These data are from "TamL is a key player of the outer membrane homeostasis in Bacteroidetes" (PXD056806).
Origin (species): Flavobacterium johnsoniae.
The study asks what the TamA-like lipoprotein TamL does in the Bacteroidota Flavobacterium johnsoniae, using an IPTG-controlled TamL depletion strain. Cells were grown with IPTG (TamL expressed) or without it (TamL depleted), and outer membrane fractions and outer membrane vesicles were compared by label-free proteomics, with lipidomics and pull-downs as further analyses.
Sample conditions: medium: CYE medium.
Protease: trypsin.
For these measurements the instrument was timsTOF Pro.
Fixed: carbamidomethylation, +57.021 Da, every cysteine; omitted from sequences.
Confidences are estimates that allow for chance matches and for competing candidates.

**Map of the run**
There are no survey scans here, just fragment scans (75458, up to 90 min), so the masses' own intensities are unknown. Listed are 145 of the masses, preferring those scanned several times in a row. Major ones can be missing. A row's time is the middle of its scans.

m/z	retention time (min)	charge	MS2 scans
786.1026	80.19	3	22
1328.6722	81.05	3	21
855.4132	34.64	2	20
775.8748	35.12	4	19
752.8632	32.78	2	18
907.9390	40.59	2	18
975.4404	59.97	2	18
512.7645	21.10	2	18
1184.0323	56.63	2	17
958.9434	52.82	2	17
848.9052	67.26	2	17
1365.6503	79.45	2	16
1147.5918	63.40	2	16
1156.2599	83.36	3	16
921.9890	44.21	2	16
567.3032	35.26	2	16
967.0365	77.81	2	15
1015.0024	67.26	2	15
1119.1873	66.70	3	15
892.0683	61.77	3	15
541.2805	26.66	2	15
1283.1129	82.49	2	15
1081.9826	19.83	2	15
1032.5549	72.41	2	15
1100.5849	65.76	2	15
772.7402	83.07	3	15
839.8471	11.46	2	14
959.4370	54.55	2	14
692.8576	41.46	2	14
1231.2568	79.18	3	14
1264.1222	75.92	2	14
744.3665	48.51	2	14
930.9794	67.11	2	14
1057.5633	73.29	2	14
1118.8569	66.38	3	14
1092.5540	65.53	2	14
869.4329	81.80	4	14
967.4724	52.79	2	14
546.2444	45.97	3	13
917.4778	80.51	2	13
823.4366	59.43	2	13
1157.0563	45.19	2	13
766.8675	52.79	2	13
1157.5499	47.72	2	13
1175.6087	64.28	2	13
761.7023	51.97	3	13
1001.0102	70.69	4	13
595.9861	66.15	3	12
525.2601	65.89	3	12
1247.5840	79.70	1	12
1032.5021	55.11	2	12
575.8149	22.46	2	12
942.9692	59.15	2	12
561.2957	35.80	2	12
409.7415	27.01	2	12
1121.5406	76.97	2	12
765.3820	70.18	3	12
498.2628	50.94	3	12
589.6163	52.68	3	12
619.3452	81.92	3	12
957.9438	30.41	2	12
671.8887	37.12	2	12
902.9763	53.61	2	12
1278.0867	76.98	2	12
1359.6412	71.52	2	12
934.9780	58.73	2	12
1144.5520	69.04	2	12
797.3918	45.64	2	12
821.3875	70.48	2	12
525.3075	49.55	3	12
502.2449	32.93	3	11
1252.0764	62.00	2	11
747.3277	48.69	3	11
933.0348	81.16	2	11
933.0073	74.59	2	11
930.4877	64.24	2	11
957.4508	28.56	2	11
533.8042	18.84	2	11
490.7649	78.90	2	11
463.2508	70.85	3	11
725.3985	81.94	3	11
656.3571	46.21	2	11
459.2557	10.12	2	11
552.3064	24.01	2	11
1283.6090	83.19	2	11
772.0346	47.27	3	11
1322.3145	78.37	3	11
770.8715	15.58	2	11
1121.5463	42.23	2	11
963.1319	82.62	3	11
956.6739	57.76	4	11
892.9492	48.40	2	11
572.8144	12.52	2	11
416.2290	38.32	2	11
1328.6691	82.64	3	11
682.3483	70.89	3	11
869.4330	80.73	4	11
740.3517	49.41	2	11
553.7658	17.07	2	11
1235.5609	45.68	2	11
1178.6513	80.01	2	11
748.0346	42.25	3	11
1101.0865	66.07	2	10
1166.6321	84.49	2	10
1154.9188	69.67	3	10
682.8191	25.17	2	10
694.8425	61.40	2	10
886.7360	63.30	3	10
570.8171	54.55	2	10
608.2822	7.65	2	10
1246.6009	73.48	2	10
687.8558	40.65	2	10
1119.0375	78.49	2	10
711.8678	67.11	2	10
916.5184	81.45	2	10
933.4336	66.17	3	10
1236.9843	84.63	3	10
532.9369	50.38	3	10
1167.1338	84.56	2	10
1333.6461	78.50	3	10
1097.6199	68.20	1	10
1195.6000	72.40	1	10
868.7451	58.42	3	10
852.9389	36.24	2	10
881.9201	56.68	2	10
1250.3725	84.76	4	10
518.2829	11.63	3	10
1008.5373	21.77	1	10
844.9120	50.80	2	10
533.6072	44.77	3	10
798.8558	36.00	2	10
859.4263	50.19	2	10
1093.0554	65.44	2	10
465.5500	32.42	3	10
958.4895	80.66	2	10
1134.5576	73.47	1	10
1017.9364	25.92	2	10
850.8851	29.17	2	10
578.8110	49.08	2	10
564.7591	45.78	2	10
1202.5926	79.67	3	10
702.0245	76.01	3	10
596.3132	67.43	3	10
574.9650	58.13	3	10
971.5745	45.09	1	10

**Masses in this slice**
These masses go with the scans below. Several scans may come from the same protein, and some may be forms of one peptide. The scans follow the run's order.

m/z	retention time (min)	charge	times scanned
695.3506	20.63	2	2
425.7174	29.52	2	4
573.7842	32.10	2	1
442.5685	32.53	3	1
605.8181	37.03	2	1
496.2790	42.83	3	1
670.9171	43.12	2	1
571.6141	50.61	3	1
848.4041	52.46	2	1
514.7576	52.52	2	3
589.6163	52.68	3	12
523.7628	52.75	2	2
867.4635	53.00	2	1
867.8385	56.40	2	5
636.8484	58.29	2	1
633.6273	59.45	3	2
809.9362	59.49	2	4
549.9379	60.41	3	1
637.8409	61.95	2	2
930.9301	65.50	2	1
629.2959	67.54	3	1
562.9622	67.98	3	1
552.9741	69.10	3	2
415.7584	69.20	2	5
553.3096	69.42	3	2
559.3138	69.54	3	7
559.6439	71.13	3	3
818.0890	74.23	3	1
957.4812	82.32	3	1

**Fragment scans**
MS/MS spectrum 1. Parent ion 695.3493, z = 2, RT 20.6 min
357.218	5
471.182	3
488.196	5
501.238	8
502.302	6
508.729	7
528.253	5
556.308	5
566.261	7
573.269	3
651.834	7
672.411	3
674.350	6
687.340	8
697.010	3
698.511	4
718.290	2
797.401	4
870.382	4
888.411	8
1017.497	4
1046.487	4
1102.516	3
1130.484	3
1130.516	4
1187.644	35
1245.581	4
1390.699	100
Labelled peaks:
- 502.302: y4
- 672.411: y6 +GL
- 1187.644: y10
- 651.834: y11++ +D
- 718.290: b6
- 888.411: b8 +GL
- 508.729: b9++ +Q
- 1130.516: b10 +N
- 357.218: y3-NH3
- 471.182: b4-NH3
- 870.382: b8-H2O
- 1102.516: a10
Leading candidate: SDERTEGLQNLK (confidence 0.99)
Protein: TonB-dependent receptor (Fjoh_4726, A5FAN6)

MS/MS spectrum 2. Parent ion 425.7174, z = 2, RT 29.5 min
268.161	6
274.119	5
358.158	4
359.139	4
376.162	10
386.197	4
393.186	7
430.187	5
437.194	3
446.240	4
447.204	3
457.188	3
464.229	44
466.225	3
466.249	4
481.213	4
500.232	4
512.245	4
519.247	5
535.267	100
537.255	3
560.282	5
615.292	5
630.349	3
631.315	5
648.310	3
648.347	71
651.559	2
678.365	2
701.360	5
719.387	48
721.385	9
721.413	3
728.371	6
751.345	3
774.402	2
Labelled peaks:
- 393.186: y3 +SMR
- 464.229: y4 +A
- 535.267: y5 +A
- 648.347: y6 +I
- 719.387: y7 +A
- 376.162: y3-NH3
- 447.204: y4-NH3
- 630.349: y6-H2O
- 631.315: y6-NH3
Leading candidate: MAIAASMR (confidence 0.99)
Protein: Small ribosomal subunit protein uS3 (rpsC, A5FMZ4)

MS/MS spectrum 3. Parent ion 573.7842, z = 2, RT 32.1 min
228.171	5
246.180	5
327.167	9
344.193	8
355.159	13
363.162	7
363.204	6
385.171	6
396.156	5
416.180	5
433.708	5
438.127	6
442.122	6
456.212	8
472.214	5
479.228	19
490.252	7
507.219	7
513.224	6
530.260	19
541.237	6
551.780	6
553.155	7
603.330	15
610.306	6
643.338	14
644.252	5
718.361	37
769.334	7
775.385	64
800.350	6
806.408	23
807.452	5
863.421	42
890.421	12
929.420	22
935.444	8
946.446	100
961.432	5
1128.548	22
Labelled peaks:
- 246.180: y2 +VK
- 490.252: y4 +ED
- 603.330: y5 +L
- 718.361: y6 +D
- 775.385: y7 +G
- 946.446: y9 +GN
- 530.260: y10++ +L
- 228.171: y2-H2O
- 929.420: y9-NH3
- 355.159: b4-NH3
- 769.334: b8-NH3
Leading candidate: SLGNGDLEDVK (confidence 0.99)
Protein: Glycine--tRNA ligase (glyQS, A0A1M5RV21)

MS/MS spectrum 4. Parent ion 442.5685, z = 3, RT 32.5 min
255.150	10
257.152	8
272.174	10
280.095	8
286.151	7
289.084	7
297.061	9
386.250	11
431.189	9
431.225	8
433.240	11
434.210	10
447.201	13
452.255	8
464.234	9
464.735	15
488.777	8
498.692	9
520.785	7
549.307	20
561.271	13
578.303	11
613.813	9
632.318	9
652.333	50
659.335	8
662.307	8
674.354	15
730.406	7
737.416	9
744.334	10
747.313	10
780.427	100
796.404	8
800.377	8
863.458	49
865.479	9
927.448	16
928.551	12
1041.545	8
Labelled peaks:
- 652.333: y6
- 780.427: y7 +K
- 927.448: y8 +M(ox)
- 464.234: y8++
- 520.785: y9++ +I
- 613.813: y10++ +W
- 286.151: b2 +VW
- 863.458: y8-CH4SO
- 488.777: y9-CH4SO++
Leading candidate: VWIM(ox)KGEVYGK (confidence 0.99)
Protein: Small ribosomal subunit protein uS3 (rpsC, A5FMZ4)

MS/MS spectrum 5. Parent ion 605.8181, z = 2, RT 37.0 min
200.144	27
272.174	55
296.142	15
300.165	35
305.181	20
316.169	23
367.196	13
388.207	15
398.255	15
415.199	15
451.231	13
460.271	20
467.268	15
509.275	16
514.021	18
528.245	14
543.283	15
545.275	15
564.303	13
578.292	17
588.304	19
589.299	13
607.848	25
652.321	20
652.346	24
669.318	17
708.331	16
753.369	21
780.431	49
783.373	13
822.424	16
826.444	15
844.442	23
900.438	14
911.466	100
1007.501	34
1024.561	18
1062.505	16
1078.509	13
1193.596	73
Labelled peaks:
- 367.196: y3 +YGK
- 652.321: y6 +GEV
- 780.431: y7 +K
- 911.466: y8 +M
- 1024.561: y9 +I
- 300.165: b2 +WI
- 844.442: b7
- 1007.501: b8 +Y
- 578.292: y5-NH3
- 826.444: b7-H2O
- 272.174: a2
Leading candidate: WIMKGEVYGK (confidence 0.99)
Protein: Small ribosomal subunit protein uS3 (rpsC, A5FMZ4)

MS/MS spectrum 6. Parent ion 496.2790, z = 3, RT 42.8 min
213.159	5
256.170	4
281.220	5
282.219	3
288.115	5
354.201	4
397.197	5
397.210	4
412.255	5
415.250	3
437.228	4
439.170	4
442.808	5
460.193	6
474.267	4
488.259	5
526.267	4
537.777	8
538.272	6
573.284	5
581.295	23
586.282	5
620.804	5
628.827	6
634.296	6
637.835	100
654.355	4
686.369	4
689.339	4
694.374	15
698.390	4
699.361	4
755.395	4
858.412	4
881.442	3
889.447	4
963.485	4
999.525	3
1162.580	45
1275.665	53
Labelled peaks:
- 634.296: y6
- 537.777: y10++
- 581.295: y11++ +S
- 637.835: y12++ +I
- 694.374: y13++ +L
- 213.159: b2 +VL
- 628.827: y12-H2O++
Leading candidate: VLISGRLNGAEMAR (confidence 0.90)
Protein: Small ribosomal subunit protein uS3 (rpsC, A5FMZ4)

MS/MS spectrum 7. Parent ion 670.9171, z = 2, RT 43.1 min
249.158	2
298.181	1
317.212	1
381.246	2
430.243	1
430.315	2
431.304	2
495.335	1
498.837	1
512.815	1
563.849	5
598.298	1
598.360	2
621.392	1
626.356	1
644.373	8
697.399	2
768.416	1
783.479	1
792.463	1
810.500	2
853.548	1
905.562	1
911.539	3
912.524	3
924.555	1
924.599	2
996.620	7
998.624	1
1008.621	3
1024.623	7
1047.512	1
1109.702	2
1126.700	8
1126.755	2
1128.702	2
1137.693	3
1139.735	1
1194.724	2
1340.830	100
Labelled peaks:
- 853.548: y8
- 924.599: y9 +A
- 1126.700: y11 +TT
- 563.849: y11++
- 644.373: b6
- 911.539: b9 +PGI
- 1024.623: b10 +I
- 512.815: b10++
- 1137.693: b11 +I
- 1194.724: b12 +G
- 1008.621: y10-NH3
- 298.181: b3-H2O
- 626.356: b6-H2O
- 996.620: a10
- 1109.702: a11
- 1340.830: p
- 430.243: internal TTAR
Leading candidate: TITTARPGIIIGK (confidence 0.99)
Protein: Small ribosomal subunit protein uS3 (rpsC, A5FMZ4)

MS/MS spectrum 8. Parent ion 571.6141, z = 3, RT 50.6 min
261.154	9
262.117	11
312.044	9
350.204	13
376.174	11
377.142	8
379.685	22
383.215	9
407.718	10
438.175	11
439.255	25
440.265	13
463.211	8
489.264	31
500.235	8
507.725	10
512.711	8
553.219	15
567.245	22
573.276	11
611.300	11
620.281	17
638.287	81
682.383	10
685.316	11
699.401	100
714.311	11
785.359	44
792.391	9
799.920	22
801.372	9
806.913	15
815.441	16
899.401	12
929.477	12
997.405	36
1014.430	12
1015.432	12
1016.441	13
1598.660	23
Labelled peaks:
- 261.154: y2 +NK
- 489.264: y4 +ID
- 699.401: y6 +PL
- 350.204: y6++
- 407.718: y7++ +D
- 567.245: b6
- 638.287: b7 +A
- 785.359: b8 +F
- 899.401: b9 +N
- 1014.430: b10 +D
- 682.383: y6-NH3
- 620.281: b7-H2O
- 997.405: b10-NH3
- 262.117: internal FN
- 377.142: internal FND
- 439.255: internal DPLI
- 1015.432: b10 isotope
- 1016.441: b10 2nd isotope
Leading candidate: ASGHVDAFNDPLIDNK (confidence 0.90)
Protein: Glycine--tRNA ligase (glyQS, A0A1M5RV21)

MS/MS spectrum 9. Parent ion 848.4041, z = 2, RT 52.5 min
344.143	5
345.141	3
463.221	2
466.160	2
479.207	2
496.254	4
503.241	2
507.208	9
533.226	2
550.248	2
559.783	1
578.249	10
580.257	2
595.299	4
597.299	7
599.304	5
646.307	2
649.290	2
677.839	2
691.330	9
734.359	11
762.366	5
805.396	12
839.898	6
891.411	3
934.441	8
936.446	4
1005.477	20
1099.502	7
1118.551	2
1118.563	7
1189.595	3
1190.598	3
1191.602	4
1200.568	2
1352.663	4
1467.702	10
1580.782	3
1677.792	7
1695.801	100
Labelled peaks:
- 496.254: y4
- 597.299: y5 +T
- 734.359: y6 +H
- 805.396: y7 +A
- 934.441: y8 +E
- 1005.477: y9 +A
- 503.241: y9++
- 1118.563: y10 +L
- 559.783: y10++
- 1189.595: y11 +A
- 595.299: y11++
- 1352.663: y12 +Y
- 1467.702: y13 +D
- 1580.782: y14 +I
- 344.143: b3 +DID
- 507.208: b4 +Y
- 578.249: b5 +A
- 691.330: b6 +L
- 762.366: b7 +A
- 891.411: b8 +E
- 1099.502: b10 +AH
- 550.248: b10++
- 1200.568: b11 +T
- 839.898: p-NH3++
- 1695.801: p
- 463.221: internal IDYA
- 1190.598: y11 isotope
- 1191.602: y11 2nd isotope
Leading candidate: DIDYALAEAHTTYGR (confidence 0.99)
Protein: Small ribosomal subunit protein uS3 (rpsC, A5FMZ4)

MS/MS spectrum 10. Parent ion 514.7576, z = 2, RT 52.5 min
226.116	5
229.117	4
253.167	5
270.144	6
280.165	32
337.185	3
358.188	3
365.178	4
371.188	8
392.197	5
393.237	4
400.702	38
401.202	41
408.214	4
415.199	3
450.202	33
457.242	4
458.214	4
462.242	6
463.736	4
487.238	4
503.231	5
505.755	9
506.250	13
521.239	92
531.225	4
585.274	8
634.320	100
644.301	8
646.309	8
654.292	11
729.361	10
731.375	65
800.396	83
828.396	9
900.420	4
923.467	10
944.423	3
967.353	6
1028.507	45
Labelled peaks:
- 450.202: y4
- 521.239: y5 +A
- 634.320: y6 +L
- 731.375: y7 +P
- 800.396: y8 +S(-h2o)
- 400.702: y8++
- 457.242: y9++ +L
- 229.117: b2 +DL
- 503.231: y5-H2O
- 270.144: a3
- 505.755: p-H2O++
- 506.250: p-NH3++
- 1028.507: p
- 280.165: internal LS(-h2o)P
Leading candidate: DLS(-h2o)PLAGMDK (confidence 0.90)
Protein: Small ribosomal subunit protein uS3 (rpsC, A5FMZ4)

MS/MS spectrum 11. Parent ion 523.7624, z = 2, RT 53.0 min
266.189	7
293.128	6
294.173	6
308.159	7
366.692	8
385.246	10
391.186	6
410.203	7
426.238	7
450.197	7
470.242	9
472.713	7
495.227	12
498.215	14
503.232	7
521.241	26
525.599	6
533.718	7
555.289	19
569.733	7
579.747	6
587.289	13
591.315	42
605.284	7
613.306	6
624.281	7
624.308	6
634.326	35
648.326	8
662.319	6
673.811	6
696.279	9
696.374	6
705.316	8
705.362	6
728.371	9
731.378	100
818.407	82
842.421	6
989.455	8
Against scan 10, this peptide measures about 18.01 Da heavier. The peaks in common include that scan's y5, y6 and y7. Moved by the same mass: scan 10's y8 to 818.407.
Labelled peaks:
- 521.241: y5
- 634.326: y6 +L
- 731.378: y7 +P
- 818.407: y8 +S
- 503.232: y5-H2O
- 470.242: internal PLAGM
Leading candidate: DLSPLAGMDK (confidence 0.99)
Protein: Small ribosomal subunit protein uS3 (rpsC, A5FMZ4)
Likely interfering peptide: VLADLAM(ox)NHPEAFK [z=3] - y5 591.315, y6 728.371, y7 842.421, y8 989.455

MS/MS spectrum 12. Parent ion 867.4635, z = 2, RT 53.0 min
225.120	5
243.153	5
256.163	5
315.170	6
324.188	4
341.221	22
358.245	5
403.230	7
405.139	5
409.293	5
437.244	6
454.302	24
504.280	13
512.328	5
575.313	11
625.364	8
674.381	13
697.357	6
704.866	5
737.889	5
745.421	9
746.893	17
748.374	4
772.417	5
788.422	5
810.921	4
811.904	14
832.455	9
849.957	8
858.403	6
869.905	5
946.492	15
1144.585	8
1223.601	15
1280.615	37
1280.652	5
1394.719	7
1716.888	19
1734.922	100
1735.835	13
Labelled peaks:
- 403.230: y4
- 504.280: y5 +T
- 575.313: y6 +A
- 674.381: y7 +V
- 745.421: y8 +A
- 832.455: y9 +S
- 946.492: y10 +N
- 1223.601: y12 +NY
- 1280.615: y13 +G
- 697.357: y14++ +I
- 746.893: y15++ +V
- 810.921: y16++ +Q
- 341.221: b3 +LQV
- 454.302: b4 +I
- 625.364: b6 +GN
- 788.422: b7 +Y
- 315.170: y3-NH3
- 737.889: y15-H2O++
- 225.120: b2-NH3
- 324.188: b3-NH3
Leading candidate: LQVIGNYNSAVATAQGK (confidence 0.99)
Protein: TonB-dependent receptor (Fjoh_4726, A5FAN6)

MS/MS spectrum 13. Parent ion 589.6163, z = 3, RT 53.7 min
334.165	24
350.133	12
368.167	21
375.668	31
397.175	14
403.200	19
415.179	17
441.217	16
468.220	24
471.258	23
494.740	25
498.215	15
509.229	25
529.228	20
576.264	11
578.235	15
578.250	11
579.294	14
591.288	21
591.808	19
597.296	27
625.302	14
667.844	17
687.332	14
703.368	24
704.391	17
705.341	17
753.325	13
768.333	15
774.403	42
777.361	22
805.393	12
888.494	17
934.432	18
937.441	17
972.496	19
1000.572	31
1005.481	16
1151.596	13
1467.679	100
Against scan 9, this peptide measures about 71.03 Da heavier. The peaks in common include scan 9's y5, y7, y8, y9 and y13. Moved by the same mass: that scan's b3 to 415.179 (b4 here), b4 to 578.250 (b5 here).
Labelled peaks:
- 597.296: y5
- 805.393: y7 +AH
- 403.200: y7++
- 934.432: y8 +E
- 1005.481: y9 +A
- 1467.679: y13
- 415.179: b4
- 578.250: b5 +Y
- 397.175: b4-H2O
- 350.133: internal DYA
Leading candidate: ADIDYALAEAHTTYGR (confidence 0.90)
Protein: Small ribosomal subunit protein uS3 (rpsC, A5FMZ4)

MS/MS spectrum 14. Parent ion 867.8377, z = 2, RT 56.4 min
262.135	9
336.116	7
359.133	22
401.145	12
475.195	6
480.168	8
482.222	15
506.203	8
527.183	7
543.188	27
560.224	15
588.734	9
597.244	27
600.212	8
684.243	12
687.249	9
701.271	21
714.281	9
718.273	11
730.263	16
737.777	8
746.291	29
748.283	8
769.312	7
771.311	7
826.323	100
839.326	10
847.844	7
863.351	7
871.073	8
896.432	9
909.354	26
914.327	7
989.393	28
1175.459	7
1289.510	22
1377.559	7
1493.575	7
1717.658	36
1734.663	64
Labelled peaks:
- 262.135: y2 +DK
- 482.222: y4 +YG
- 597.244: y5 +D
- 769.312: y7 +GN(deam)
- 826.323: y8 +G
- 989.393: y9 +Y
- 1175.459: y10 +W
- 1289.510: y11 +N
- 839.326: y14++ +WDS
- 359.133: b3 +GWD
- 746.291: b6 +SNW
- 909.354: b7 +Y
- 737.777: y13-NH3++
- 543.188: b5-NH3
- 1734.663: p
Leading candidate: GWDSNWYGGN(deam)DYGDK (confidence 0.98)
Protein: Small ribosomal subunit protein uS3 (rpsC, A5FMZ4)

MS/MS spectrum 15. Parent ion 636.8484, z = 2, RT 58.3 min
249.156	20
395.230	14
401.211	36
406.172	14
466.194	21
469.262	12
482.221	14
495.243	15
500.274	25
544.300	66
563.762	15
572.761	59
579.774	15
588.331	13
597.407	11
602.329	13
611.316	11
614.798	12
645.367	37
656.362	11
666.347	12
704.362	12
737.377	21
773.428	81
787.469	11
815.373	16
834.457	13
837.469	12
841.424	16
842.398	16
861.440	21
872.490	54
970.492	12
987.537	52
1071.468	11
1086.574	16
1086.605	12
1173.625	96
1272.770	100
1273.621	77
Labelled peaks:
- 645.367: y5
- 773.428: y6 +Q
- 872.490: y7 +V
- 987.537: y8 +D
- 1086.605: y9 +V
- 1173.625: y10 +S
- 500.274: b5
- 970.492: y8-NH3
Leading candidate: VSVDVQTIFHK (confidence 0.99)
Protein: DNA polymerase-3 subunit epsilon (SAMN05444388_102568, A0A1M5JK56)

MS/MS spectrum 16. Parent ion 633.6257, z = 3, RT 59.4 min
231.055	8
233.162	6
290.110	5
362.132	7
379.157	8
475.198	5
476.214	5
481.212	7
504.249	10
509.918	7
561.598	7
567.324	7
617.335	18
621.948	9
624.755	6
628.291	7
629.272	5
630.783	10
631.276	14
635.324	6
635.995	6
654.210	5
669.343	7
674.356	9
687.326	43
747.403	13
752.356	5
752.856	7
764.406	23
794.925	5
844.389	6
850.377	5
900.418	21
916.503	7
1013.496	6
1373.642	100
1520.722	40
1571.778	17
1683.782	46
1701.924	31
Labelled peaks:
- 504.249: y4
- 617.335: y5 +I
- 764.406: y6 +F
- 630.783: y10++
- 1373.642: y11 +I
- 687.326: y11++
- 1520.722: y12 +F
- 1683.782: y13 +Y
- 379.157: b3 +TNY
- 1013.496: y8-NH3
- 752.356: y12-NH3++
- 362.132: b3-NH3
- 752.856: y12-NH3++ isotope
Leading candidate: TNYFIDDEHFINQSR (confidence 0.99)
Protein: TonB-dependent receptor (Fjoh_4726, A5FAN6)

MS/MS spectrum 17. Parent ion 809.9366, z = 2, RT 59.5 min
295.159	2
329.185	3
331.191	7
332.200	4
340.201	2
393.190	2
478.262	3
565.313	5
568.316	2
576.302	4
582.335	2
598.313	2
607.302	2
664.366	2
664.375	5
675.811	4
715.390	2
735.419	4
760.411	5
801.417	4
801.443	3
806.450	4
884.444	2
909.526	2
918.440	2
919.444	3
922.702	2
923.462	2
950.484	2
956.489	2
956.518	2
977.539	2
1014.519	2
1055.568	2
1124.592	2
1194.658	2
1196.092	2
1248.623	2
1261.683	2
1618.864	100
Labelled peaks:
- 331.191: y3 +PSK
- 478.262: y4 +F
- 884.444: y8
- 1248.623: y12
- 760.411: y15++ +GTI
- 565.313: b6
- 664.375: b7 +V
- 735.419: b8 +A
- 806.450: b9 +A
- 801.417: p-NH3++
Leading candidate: VGTIGHVAATSFFPSK (confidence 0.99)
Protein: DegT/DnrJ/EryC1/StrS aminotransferase (Fjoh_1727, A5FJ51)

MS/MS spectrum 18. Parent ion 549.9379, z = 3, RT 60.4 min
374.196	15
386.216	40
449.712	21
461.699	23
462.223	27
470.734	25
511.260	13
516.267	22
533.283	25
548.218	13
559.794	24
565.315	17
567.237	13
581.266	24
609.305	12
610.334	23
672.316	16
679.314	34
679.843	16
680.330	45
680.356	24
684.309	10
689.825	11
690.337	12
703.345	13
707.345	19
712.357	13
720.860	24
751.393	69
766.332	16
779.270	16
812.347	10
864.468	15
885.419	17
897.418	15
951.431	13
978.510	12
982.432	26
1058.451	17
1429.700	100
Labelled peaks:
- 386.216: y3 +NPR
- 533.283: y4 +F
- 680.356: y5 +F
- 751.393: y6 +A
- 864.468: y7 +L
- 978.510: y8 +N
- 679.843: y11++ +NEH
- 1429.700: y12 +A
- 897.418: b8
- 766.332: b7-H2O
- 951.431: b9-NH3
Leading candidate: AFANEHNLAFFNPR (confidence 0.99)
Protein: 23S rRNA m(5)U-1939 methyltransferase (SAMN05444388_105246, A0A1M5P5U8)

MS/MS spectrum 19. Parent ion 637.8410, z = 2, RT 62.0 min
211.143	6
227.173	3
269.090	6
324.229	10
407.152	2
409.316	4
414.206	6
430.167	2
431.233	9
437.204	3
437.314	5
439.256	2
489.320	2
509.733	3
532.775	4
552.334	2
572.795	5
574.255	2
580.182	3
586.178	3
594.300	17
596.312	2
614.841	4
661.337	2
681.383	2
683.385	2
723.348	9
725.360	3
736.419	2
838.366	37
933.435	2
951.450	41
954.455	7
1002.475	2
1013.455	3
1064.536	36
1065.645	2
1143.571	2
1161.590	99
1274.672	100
Labelled peaks:
- 431.233: y4
- 594.300: y5 +Y
- 723.348: y6 +E
- 838.366: y7 +D
- 951.450: y8 +L
- 1064.536: y9 +L
- 532.775: y9++
- 1161.590: y10 +P
- 211.143: b2 +LP
- 324.229: b3 +L
- 437.314: b4 +L
- 552.334: b5 +D
- 681.383: b6 +E
- 414.206: y4-NH3
- 933.435: y8-H2O
- 1143.571: y10-H2O
- 572.795: y10-NH3++
- 409.316: a4
- 1274.672: p
- 439.256: internal PLLD
Leading candidate: LPLLDEYNAAR (confidence 0.99)
Protein: DegT/DnrJ/EryC1/StrS aminotransferase (Fjoh_1727, A5FJ51)

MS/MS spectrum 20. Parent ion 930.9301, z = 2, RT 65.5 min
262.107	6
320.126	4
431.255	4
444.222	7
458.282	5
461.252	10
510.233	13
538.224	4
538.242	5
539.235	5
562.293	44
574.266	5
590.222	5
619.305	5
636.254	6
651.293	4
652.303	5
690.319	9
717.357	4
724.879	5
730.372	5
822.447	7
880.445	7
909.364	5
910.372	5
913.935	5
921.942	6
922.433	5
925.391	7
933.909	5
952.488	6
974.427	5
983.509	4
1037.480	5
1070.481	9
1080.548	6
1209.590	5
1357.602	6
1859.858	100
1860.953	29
Labelled peaks:
- 461.252: y4
- 562.293: y5 +T
- 822.447: y7 +FI
- 1080.548: y9 +Q(deam)E
- 1209.590: y10 +E
- 320.126: b3 +FGD
- 538.224: b5 +AF
- 910.372: b8 +NEQ(deam)
- 444.222: y4-NH3
- 921.942: p-H2O++
- 922.433: p-NH3++
Leading candidate: FGDAFNEQ(deam)EFITTNAR (confidence 0.90)
Protein: Glycine--tRNA ligase (glyQS, A0A1M5RV21)

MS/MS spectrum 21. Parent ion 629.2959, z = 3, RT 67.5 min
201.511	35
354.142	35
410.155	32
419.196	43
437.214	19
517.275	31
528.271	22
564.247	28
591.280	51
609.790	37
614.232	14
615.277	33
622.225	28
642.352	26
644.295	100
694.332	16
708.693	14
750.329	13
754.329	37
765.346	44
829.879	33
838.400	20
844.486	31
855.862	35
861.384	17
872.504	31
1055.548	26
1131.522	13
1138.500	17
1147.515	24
Labelled peaks:
- 564.247: y4
- 750.329: y5 +W
- 644.295: y10++
- 829.879: y13++ +EEI
- 591.280: y14+++ +I
- 861.384: b14-H2O++
- 354.142: internal TDH
Leading candidate: NIEEILTDHAWCEQK (confidence 0.90)
Protein: tRNA-(Ms[2]io[6]A)-hydroxylase (SAMN05444388_104175, A0A1M5MIA4)

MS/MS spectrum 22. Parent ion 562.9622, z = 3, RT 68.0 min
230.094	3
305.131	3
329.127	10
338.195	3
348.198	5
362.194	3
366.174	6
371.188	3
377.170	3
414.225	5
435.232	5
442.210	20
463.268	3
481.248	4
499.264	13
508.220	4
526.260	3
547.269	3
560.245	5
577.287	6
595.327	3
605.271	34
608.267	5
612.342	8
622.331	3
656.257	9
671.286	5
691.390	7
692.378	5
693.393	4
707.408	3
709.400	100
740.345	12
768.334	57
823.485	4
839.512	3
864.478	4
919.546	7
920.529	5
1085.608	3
Labelled peaks:
- 499.264: y4
- 612.342: y5 +L
- 709.400: y6 +P
- 919.546: y8 +PI
- 329.127: b3 +PCA
- 442.210: b4 +I
- 605.271: b5 +Y
- 768.334: b6 +Y
- 481.248: y4-H2O
- 595.327: y5-NH3
- 691.390: y6-H2O
- 692.378: y6-NH3
- 230.094: a2
- 740.345: a6
- 435.232: internal PLHS
- 508.220: internal CAIY
Leading candidate: PCAIYYPIPLHSQK (confidence 0.99)
Protein: DegT/DnrJ/EryC1/StrS aminotransferase (Fjoh_1727, A5FJ51)

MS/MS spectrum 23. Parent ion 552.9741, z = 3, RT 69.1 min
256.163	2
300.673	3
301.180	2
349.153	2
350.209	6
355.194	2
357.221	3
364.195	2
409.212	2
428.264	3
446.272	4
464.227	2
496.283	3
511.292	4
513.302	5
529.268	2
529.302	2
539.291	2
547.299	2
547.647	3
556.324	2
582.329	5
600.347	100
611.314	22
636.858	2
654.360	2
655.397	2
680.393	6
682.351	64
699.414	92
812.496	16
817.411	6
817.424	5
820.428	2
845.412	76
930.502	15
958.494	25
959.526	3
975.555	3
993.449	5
Labelled peaks:
- 446.272: y4
- 529.302: y5 +T(-h2o)
- 600.347: y6 +A
- 300.673: y6++
- 699.414: y7 +V
- 350.209: y7++
- 812.496: y8 +L
- 975.555: y9 +Y
- 496.283: b4
- 611.314: b5 +D
- 682.351: b6 +A
- 845.412: b7 +Y
- 958.494: b8 +L
- 428.264: y4-H2O
- 511.292: y5-H2O
- 582.329: y6-H2O
- 930.502: a8
- 547.299: p-NH3+++
- 355.194: internal AT(-h2o)SI
Leading candidate: RPELDAYLVAT(-h2o)SIAR (confidence 0.85); or RPELDAYLVATS(-h2o)IAR (confidence 0.05)
Protein: Small ribosomal subunit protein uS3 (rpsC, A5FMZ4)

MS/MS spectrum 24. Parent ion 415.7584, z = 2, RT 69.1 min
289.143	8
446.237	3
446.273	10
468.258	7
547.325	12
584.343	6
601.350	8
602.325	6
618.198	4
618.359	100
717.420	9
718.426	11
Labelled peaks:
- 446.273: y4
- 547.325: y5 +T
- 618.359: y6 +A
- 717.420: y7 +V
Leading candidate: LVATSIAR (confidence 0.99)
Protein: Small ribosomal subunit protein uS3 (rpsC, A5FMZ4)

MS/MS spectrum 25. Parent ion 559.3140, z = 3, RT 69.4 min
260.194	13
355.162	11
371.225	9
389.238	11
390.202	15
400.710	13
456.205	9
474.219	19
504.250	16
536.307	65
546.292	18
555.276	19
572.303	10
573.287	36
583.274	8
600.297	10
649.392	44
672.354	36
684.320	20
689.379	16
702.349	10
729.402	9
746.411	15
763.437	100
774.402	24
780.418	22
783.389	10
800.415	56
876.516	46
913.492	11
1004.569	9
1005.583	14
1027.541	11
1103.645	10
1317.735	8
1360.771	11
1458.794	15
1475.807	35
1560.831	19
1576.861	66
Labelled peaks:
- 260.194: y2 +IK
- 389.238: y3 +E
- 536.307: y4 +F
- 649.392: y5 +I
- 763.437: y6 +N
- 876.516: y7 +I
- 1004.569: y8 +Q
- 1103.645: y9 +V
- 1360.771: y11 +KE
- 1475.807: y12 +D
- 1576.861: y13 +T
- 573.287: b5
- 672.354: b6 +V
- 800.415: b7 +Q
- 400.710: b7++
- 913.492: b8 +I
- 1027.541: b9 +N
- 371.225: y3-H2O
- 746.411: y6-NH3
- 1458.794: y12-NH3
- 729.402: y12-H2O++
- 780.418: y13-NH3++
- 555.276: b5-H2O
- 783.389: b7-NH3
- 390.202: internal IFE
- 474.219: internal TDKE
Leading candidate: VTDKEVQINIFEIK (confidence 0.99)
Protein: Small ribosomal subunit protein uS3 (rpsC, A5FMZ4)

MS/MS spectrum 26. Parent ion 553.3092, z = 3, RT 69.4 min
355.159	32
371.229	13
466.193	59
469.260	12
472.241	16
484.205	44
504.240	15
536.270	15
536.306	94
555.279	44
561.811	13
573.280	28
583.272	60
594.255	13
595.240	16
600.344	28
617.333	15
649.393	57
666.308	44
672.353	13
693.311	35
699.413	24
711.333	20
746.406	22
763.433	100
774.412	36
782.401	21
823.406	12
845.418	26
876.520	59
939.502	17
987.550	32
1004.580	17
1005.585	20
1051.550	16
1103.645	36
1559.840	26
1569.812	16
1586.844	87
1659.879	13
Labelled peaks:
- 536.306: y4
- 649.393: y5 +I
- 763.433: y6 +N
- 876.520: y7 +I
- 1004.580: y8 +Q
- 1103.645: y9 +V
- 555.279: b5
- 782.401: b7 +VQ
- 561.811: b10++ +INI
- 371.229: y3-H2O
- 746.406: y6-NH3
- 987.550: y8-NH3
- 472.241: internal DKEV
- 1005.585: y8 isotope
Leading candidate: VT(-h2o)DKEVQINIFEIK (confidence 0.20); or VTD(-h2o)KEVQINIFEIK (confidence 0.10); or VTDKE(-h2o)VQINIFEIK (confidence 0.05)
Protein: Small ribosomal subunit protein uS3 (rpsC, A5FMZ4), if the peptide is right

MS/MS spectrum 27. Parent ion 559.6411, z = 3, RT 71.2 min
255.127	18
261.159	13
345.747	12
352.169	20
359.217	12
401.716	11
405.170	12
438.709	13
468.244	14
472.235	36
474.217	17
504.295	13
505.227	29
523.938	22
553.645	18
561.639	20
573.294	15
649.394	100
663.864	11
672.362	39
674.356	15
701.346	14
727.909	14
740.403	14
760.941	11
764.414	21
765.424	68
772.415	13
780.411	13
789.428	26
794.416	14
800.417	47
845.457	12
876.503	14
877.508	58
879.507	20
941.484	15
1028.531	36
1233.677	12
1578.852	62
Compared with scan 25, the neutral mass is about 0.98 Da heavier. The peaks in common include scan 25's b5, b6, b7 and y5. Shifted by that mass: scan 25's b9 to 1028.531, y7 to 877.508.
Labelled peaks:
- 649.394: y5
- 877.508: y7 +IN(deam)
- 1233.677: y10 +EVQ
- 789.428: y13++ +TDK
- 573.294: b5
- 672.362: b6 +V
- 800.417: b7 +Q
- 1028.531: b9 +IN(deam)
- 553.645: p-H2O+++
- 261.159: internal IF
Leading candidate: VTDKEVQIN(deam)IFEIK (confidence 0.99)
Protein: Small ribosomal subunit protein uS3 (rpsC, A5FMZ4)

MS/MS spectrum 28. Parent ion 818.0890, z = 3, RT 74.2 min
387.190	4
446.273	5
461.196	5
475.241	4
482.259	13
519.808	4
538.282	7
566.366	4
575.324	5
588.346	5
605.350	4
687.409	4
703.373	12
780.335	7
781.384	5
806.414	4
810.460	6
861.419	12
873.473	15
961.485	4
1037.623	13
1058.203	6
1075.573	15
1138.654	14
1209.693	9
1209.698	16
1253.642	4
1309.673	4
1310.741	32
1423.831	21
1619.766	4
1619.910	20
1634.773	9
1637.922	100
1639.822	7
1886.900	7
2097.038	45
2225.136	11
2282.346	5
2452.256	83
Labelled peaks:
- 588.346: y5
- 703.373: y6 +D
- 1075.573: y10
- 538.282: y10++
- 1886.900: y16
- 2097.038: y18 +PI
- 2225.136: y19 +K
- 566.366: b5
- 873.473: b7 +CF
- 781.384: b13-H2O++
- 1619.766: b14-NH3
- 2452.256: p
- 387.190: internal TGID
- 780.335: internal PICFFD
Leading candidate: LNKPICFFDLETTGIDIGKDR (confidence 0.90)
Protein: DNA polymerase-3 subunit epsilon (SAMN05444388_102568, A0A1M5JK56)

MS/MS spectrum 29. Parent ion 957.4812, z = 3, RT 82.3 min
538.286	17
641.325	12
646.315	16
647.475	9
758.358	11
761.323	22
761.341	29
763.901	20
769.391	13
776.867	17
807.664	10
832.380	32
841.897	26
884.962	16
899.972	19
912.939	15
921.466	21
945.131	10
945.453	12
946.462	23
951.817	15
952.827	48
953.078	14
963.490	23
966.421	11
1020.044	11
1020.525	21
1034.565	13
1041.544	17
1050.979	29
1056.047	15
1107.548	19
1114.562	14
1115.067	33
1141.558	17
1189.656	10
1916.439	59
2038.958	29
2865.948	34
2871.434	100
Labelled peaks:
- 646.315: y6
- 761.341: y7 +D
- 832.380: y8 +A
- 945.453: y9 +I
- 1107.548: y20++
- 963.490: b18++
- 769.391: b15-NH3++
- 951.817: p-NH3+++
Leading candidate: SLGNGDLEDVKALIEELEIADPETGSR (confidence 0.60)
Protein: Glycine--tRNA ligase (glyQS, A0A1M5RV21), if the peptide is right

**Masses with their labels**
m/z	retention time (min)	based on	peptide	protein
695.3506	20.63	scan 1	SDERTEGLQNLK	TonB-dependent receptor (A5FAN6)
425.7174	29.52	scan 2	MAIAASMR	rpsC
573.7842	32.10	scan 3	SLGNGDLEDVK	glyQS
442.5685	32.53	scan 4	VWIM(ox)KGEVYGK	rpsC
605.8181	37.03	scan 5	WIMKGEVYGK	rpsC
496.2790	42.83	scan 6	VLISGRLNGAEMAR	rpsC
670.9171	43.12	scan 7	TITTARPGIIIGK	rpsC
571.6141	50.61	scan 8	ASGHVDAFNDPLIDNK	glyQS
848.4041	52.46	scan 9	DIDYALAEAHTTYGR	rpsC
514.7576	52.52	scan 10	DLS(-h2o)PLAGMDK	rpsC
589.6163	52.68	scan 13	ADIDYALAEAHTTYGR	rpsC
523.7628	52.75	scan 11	DLSPLAGMDK	rpsC
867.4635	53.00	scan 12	LQVIGNYNSAVATAQGK	TonB-dependent receptor (A5FAN6)
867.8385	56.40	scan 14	GWDSNWYGGN(deam)DYGDK	rpsC
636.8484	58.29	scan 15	VSVDVQTIFHK	DNA polymerase-3 subunit epsilon (A0A1M5JK56)
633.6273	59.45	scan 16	TNYFIDDEHFINQSR	TonB-dependent receptor (A5FAN6)
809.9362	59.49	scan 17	VGTIGHVAATSFFPSK	DegT/DnrJ/EryC1/StrS aminotransferase (A5FJ51)
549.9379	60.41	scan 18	AFANEHNLAFFNPR	23S rRNA m(5)U-1939 methyltransferase (A0A1M5P5U8)
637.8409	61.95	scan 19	LPLLDEYNAAR	DegT/DnrJ/EryC1/StrS aminotransferase (A5FJ51)
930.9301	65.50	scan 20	FGDAFNEQ(deam)EFITTNAR	glyQS
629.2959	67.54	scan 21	NIEEILTDHAWCEQK	tRNA-(Ms[2]io[6]A)-hydroxylase (A0A1M5MIA4)
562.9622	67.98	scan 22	PCAIYYPIPLHSQK	DegT/DnrJ/EryC1/StrS aminotransferase (A5FJ51)
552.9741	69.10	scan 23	RPELDAYLVAT(-h2o)SIAR (site uncertain)	rpsC
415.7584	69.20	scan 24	LVATSIAR	rpsC
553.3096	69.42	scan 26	VT(-h2o)DKEVQINIFEIK (only a guess)	rpsC, if the peptide is right
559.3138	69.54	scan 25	VTDKEVQINIFEIK	rpsC
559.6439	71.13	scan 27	VTDKEVQIN(deam)IFEIK	rpsC
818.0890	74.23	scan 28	LNKPICFFDLETTGIDIGKDR	DNA polymerase-3 subunit epsilon (A0A1M5JK56)
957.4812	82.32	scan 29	SLGNGDLEDVKALIEELEIADPETGSR (uncertain)	glyQS, if the peptide is right

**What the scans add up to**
- Scans 1, 12 and 16: 3 peptides of TonB-dependent receptor (Fjoh_4726, A5FAN6). These scans cover residues 281-307 and 706-722 of its 803 residues.
- Scans 2, 4, 5, 6, 7, 9, 10, 11, 13, 14, 23, 24, 25 and 27: 12 peptides of Small ribosomal subunit protein uS3 (rpsC, A5FMZ4). These scans cover residues 17-31, 66-78, 93-121, 135-142, 150-163, 179-194, 199-209 and 211-220 of its 252 residues. Scan 26 may belong here too.
- Scans 3, 8 and 20: 3 peptides of Glycine--tRNA ligase (glyQS, A0A1M5RV21). These scans cover residues 79-94, 128-143 and 161-171 of its 513 residues. Scan 29 may belong here too.
- Scans 15 and 28: 2 peptides of DNA polymerase-3 subunit epsilon (SAMN05444388_102568, A0A1M5JK56). These scans cover residues 5-25 and 120-130 of its 256 residues.
- Scans 17, 19 and 22: 3 peptides of DegT/DnrJ/EryC1/StrS aminotransferase (Fjoh_1727, A5FJ51). These scans cover residues 177-192, 249-259 and 315-328 of its 377 residues.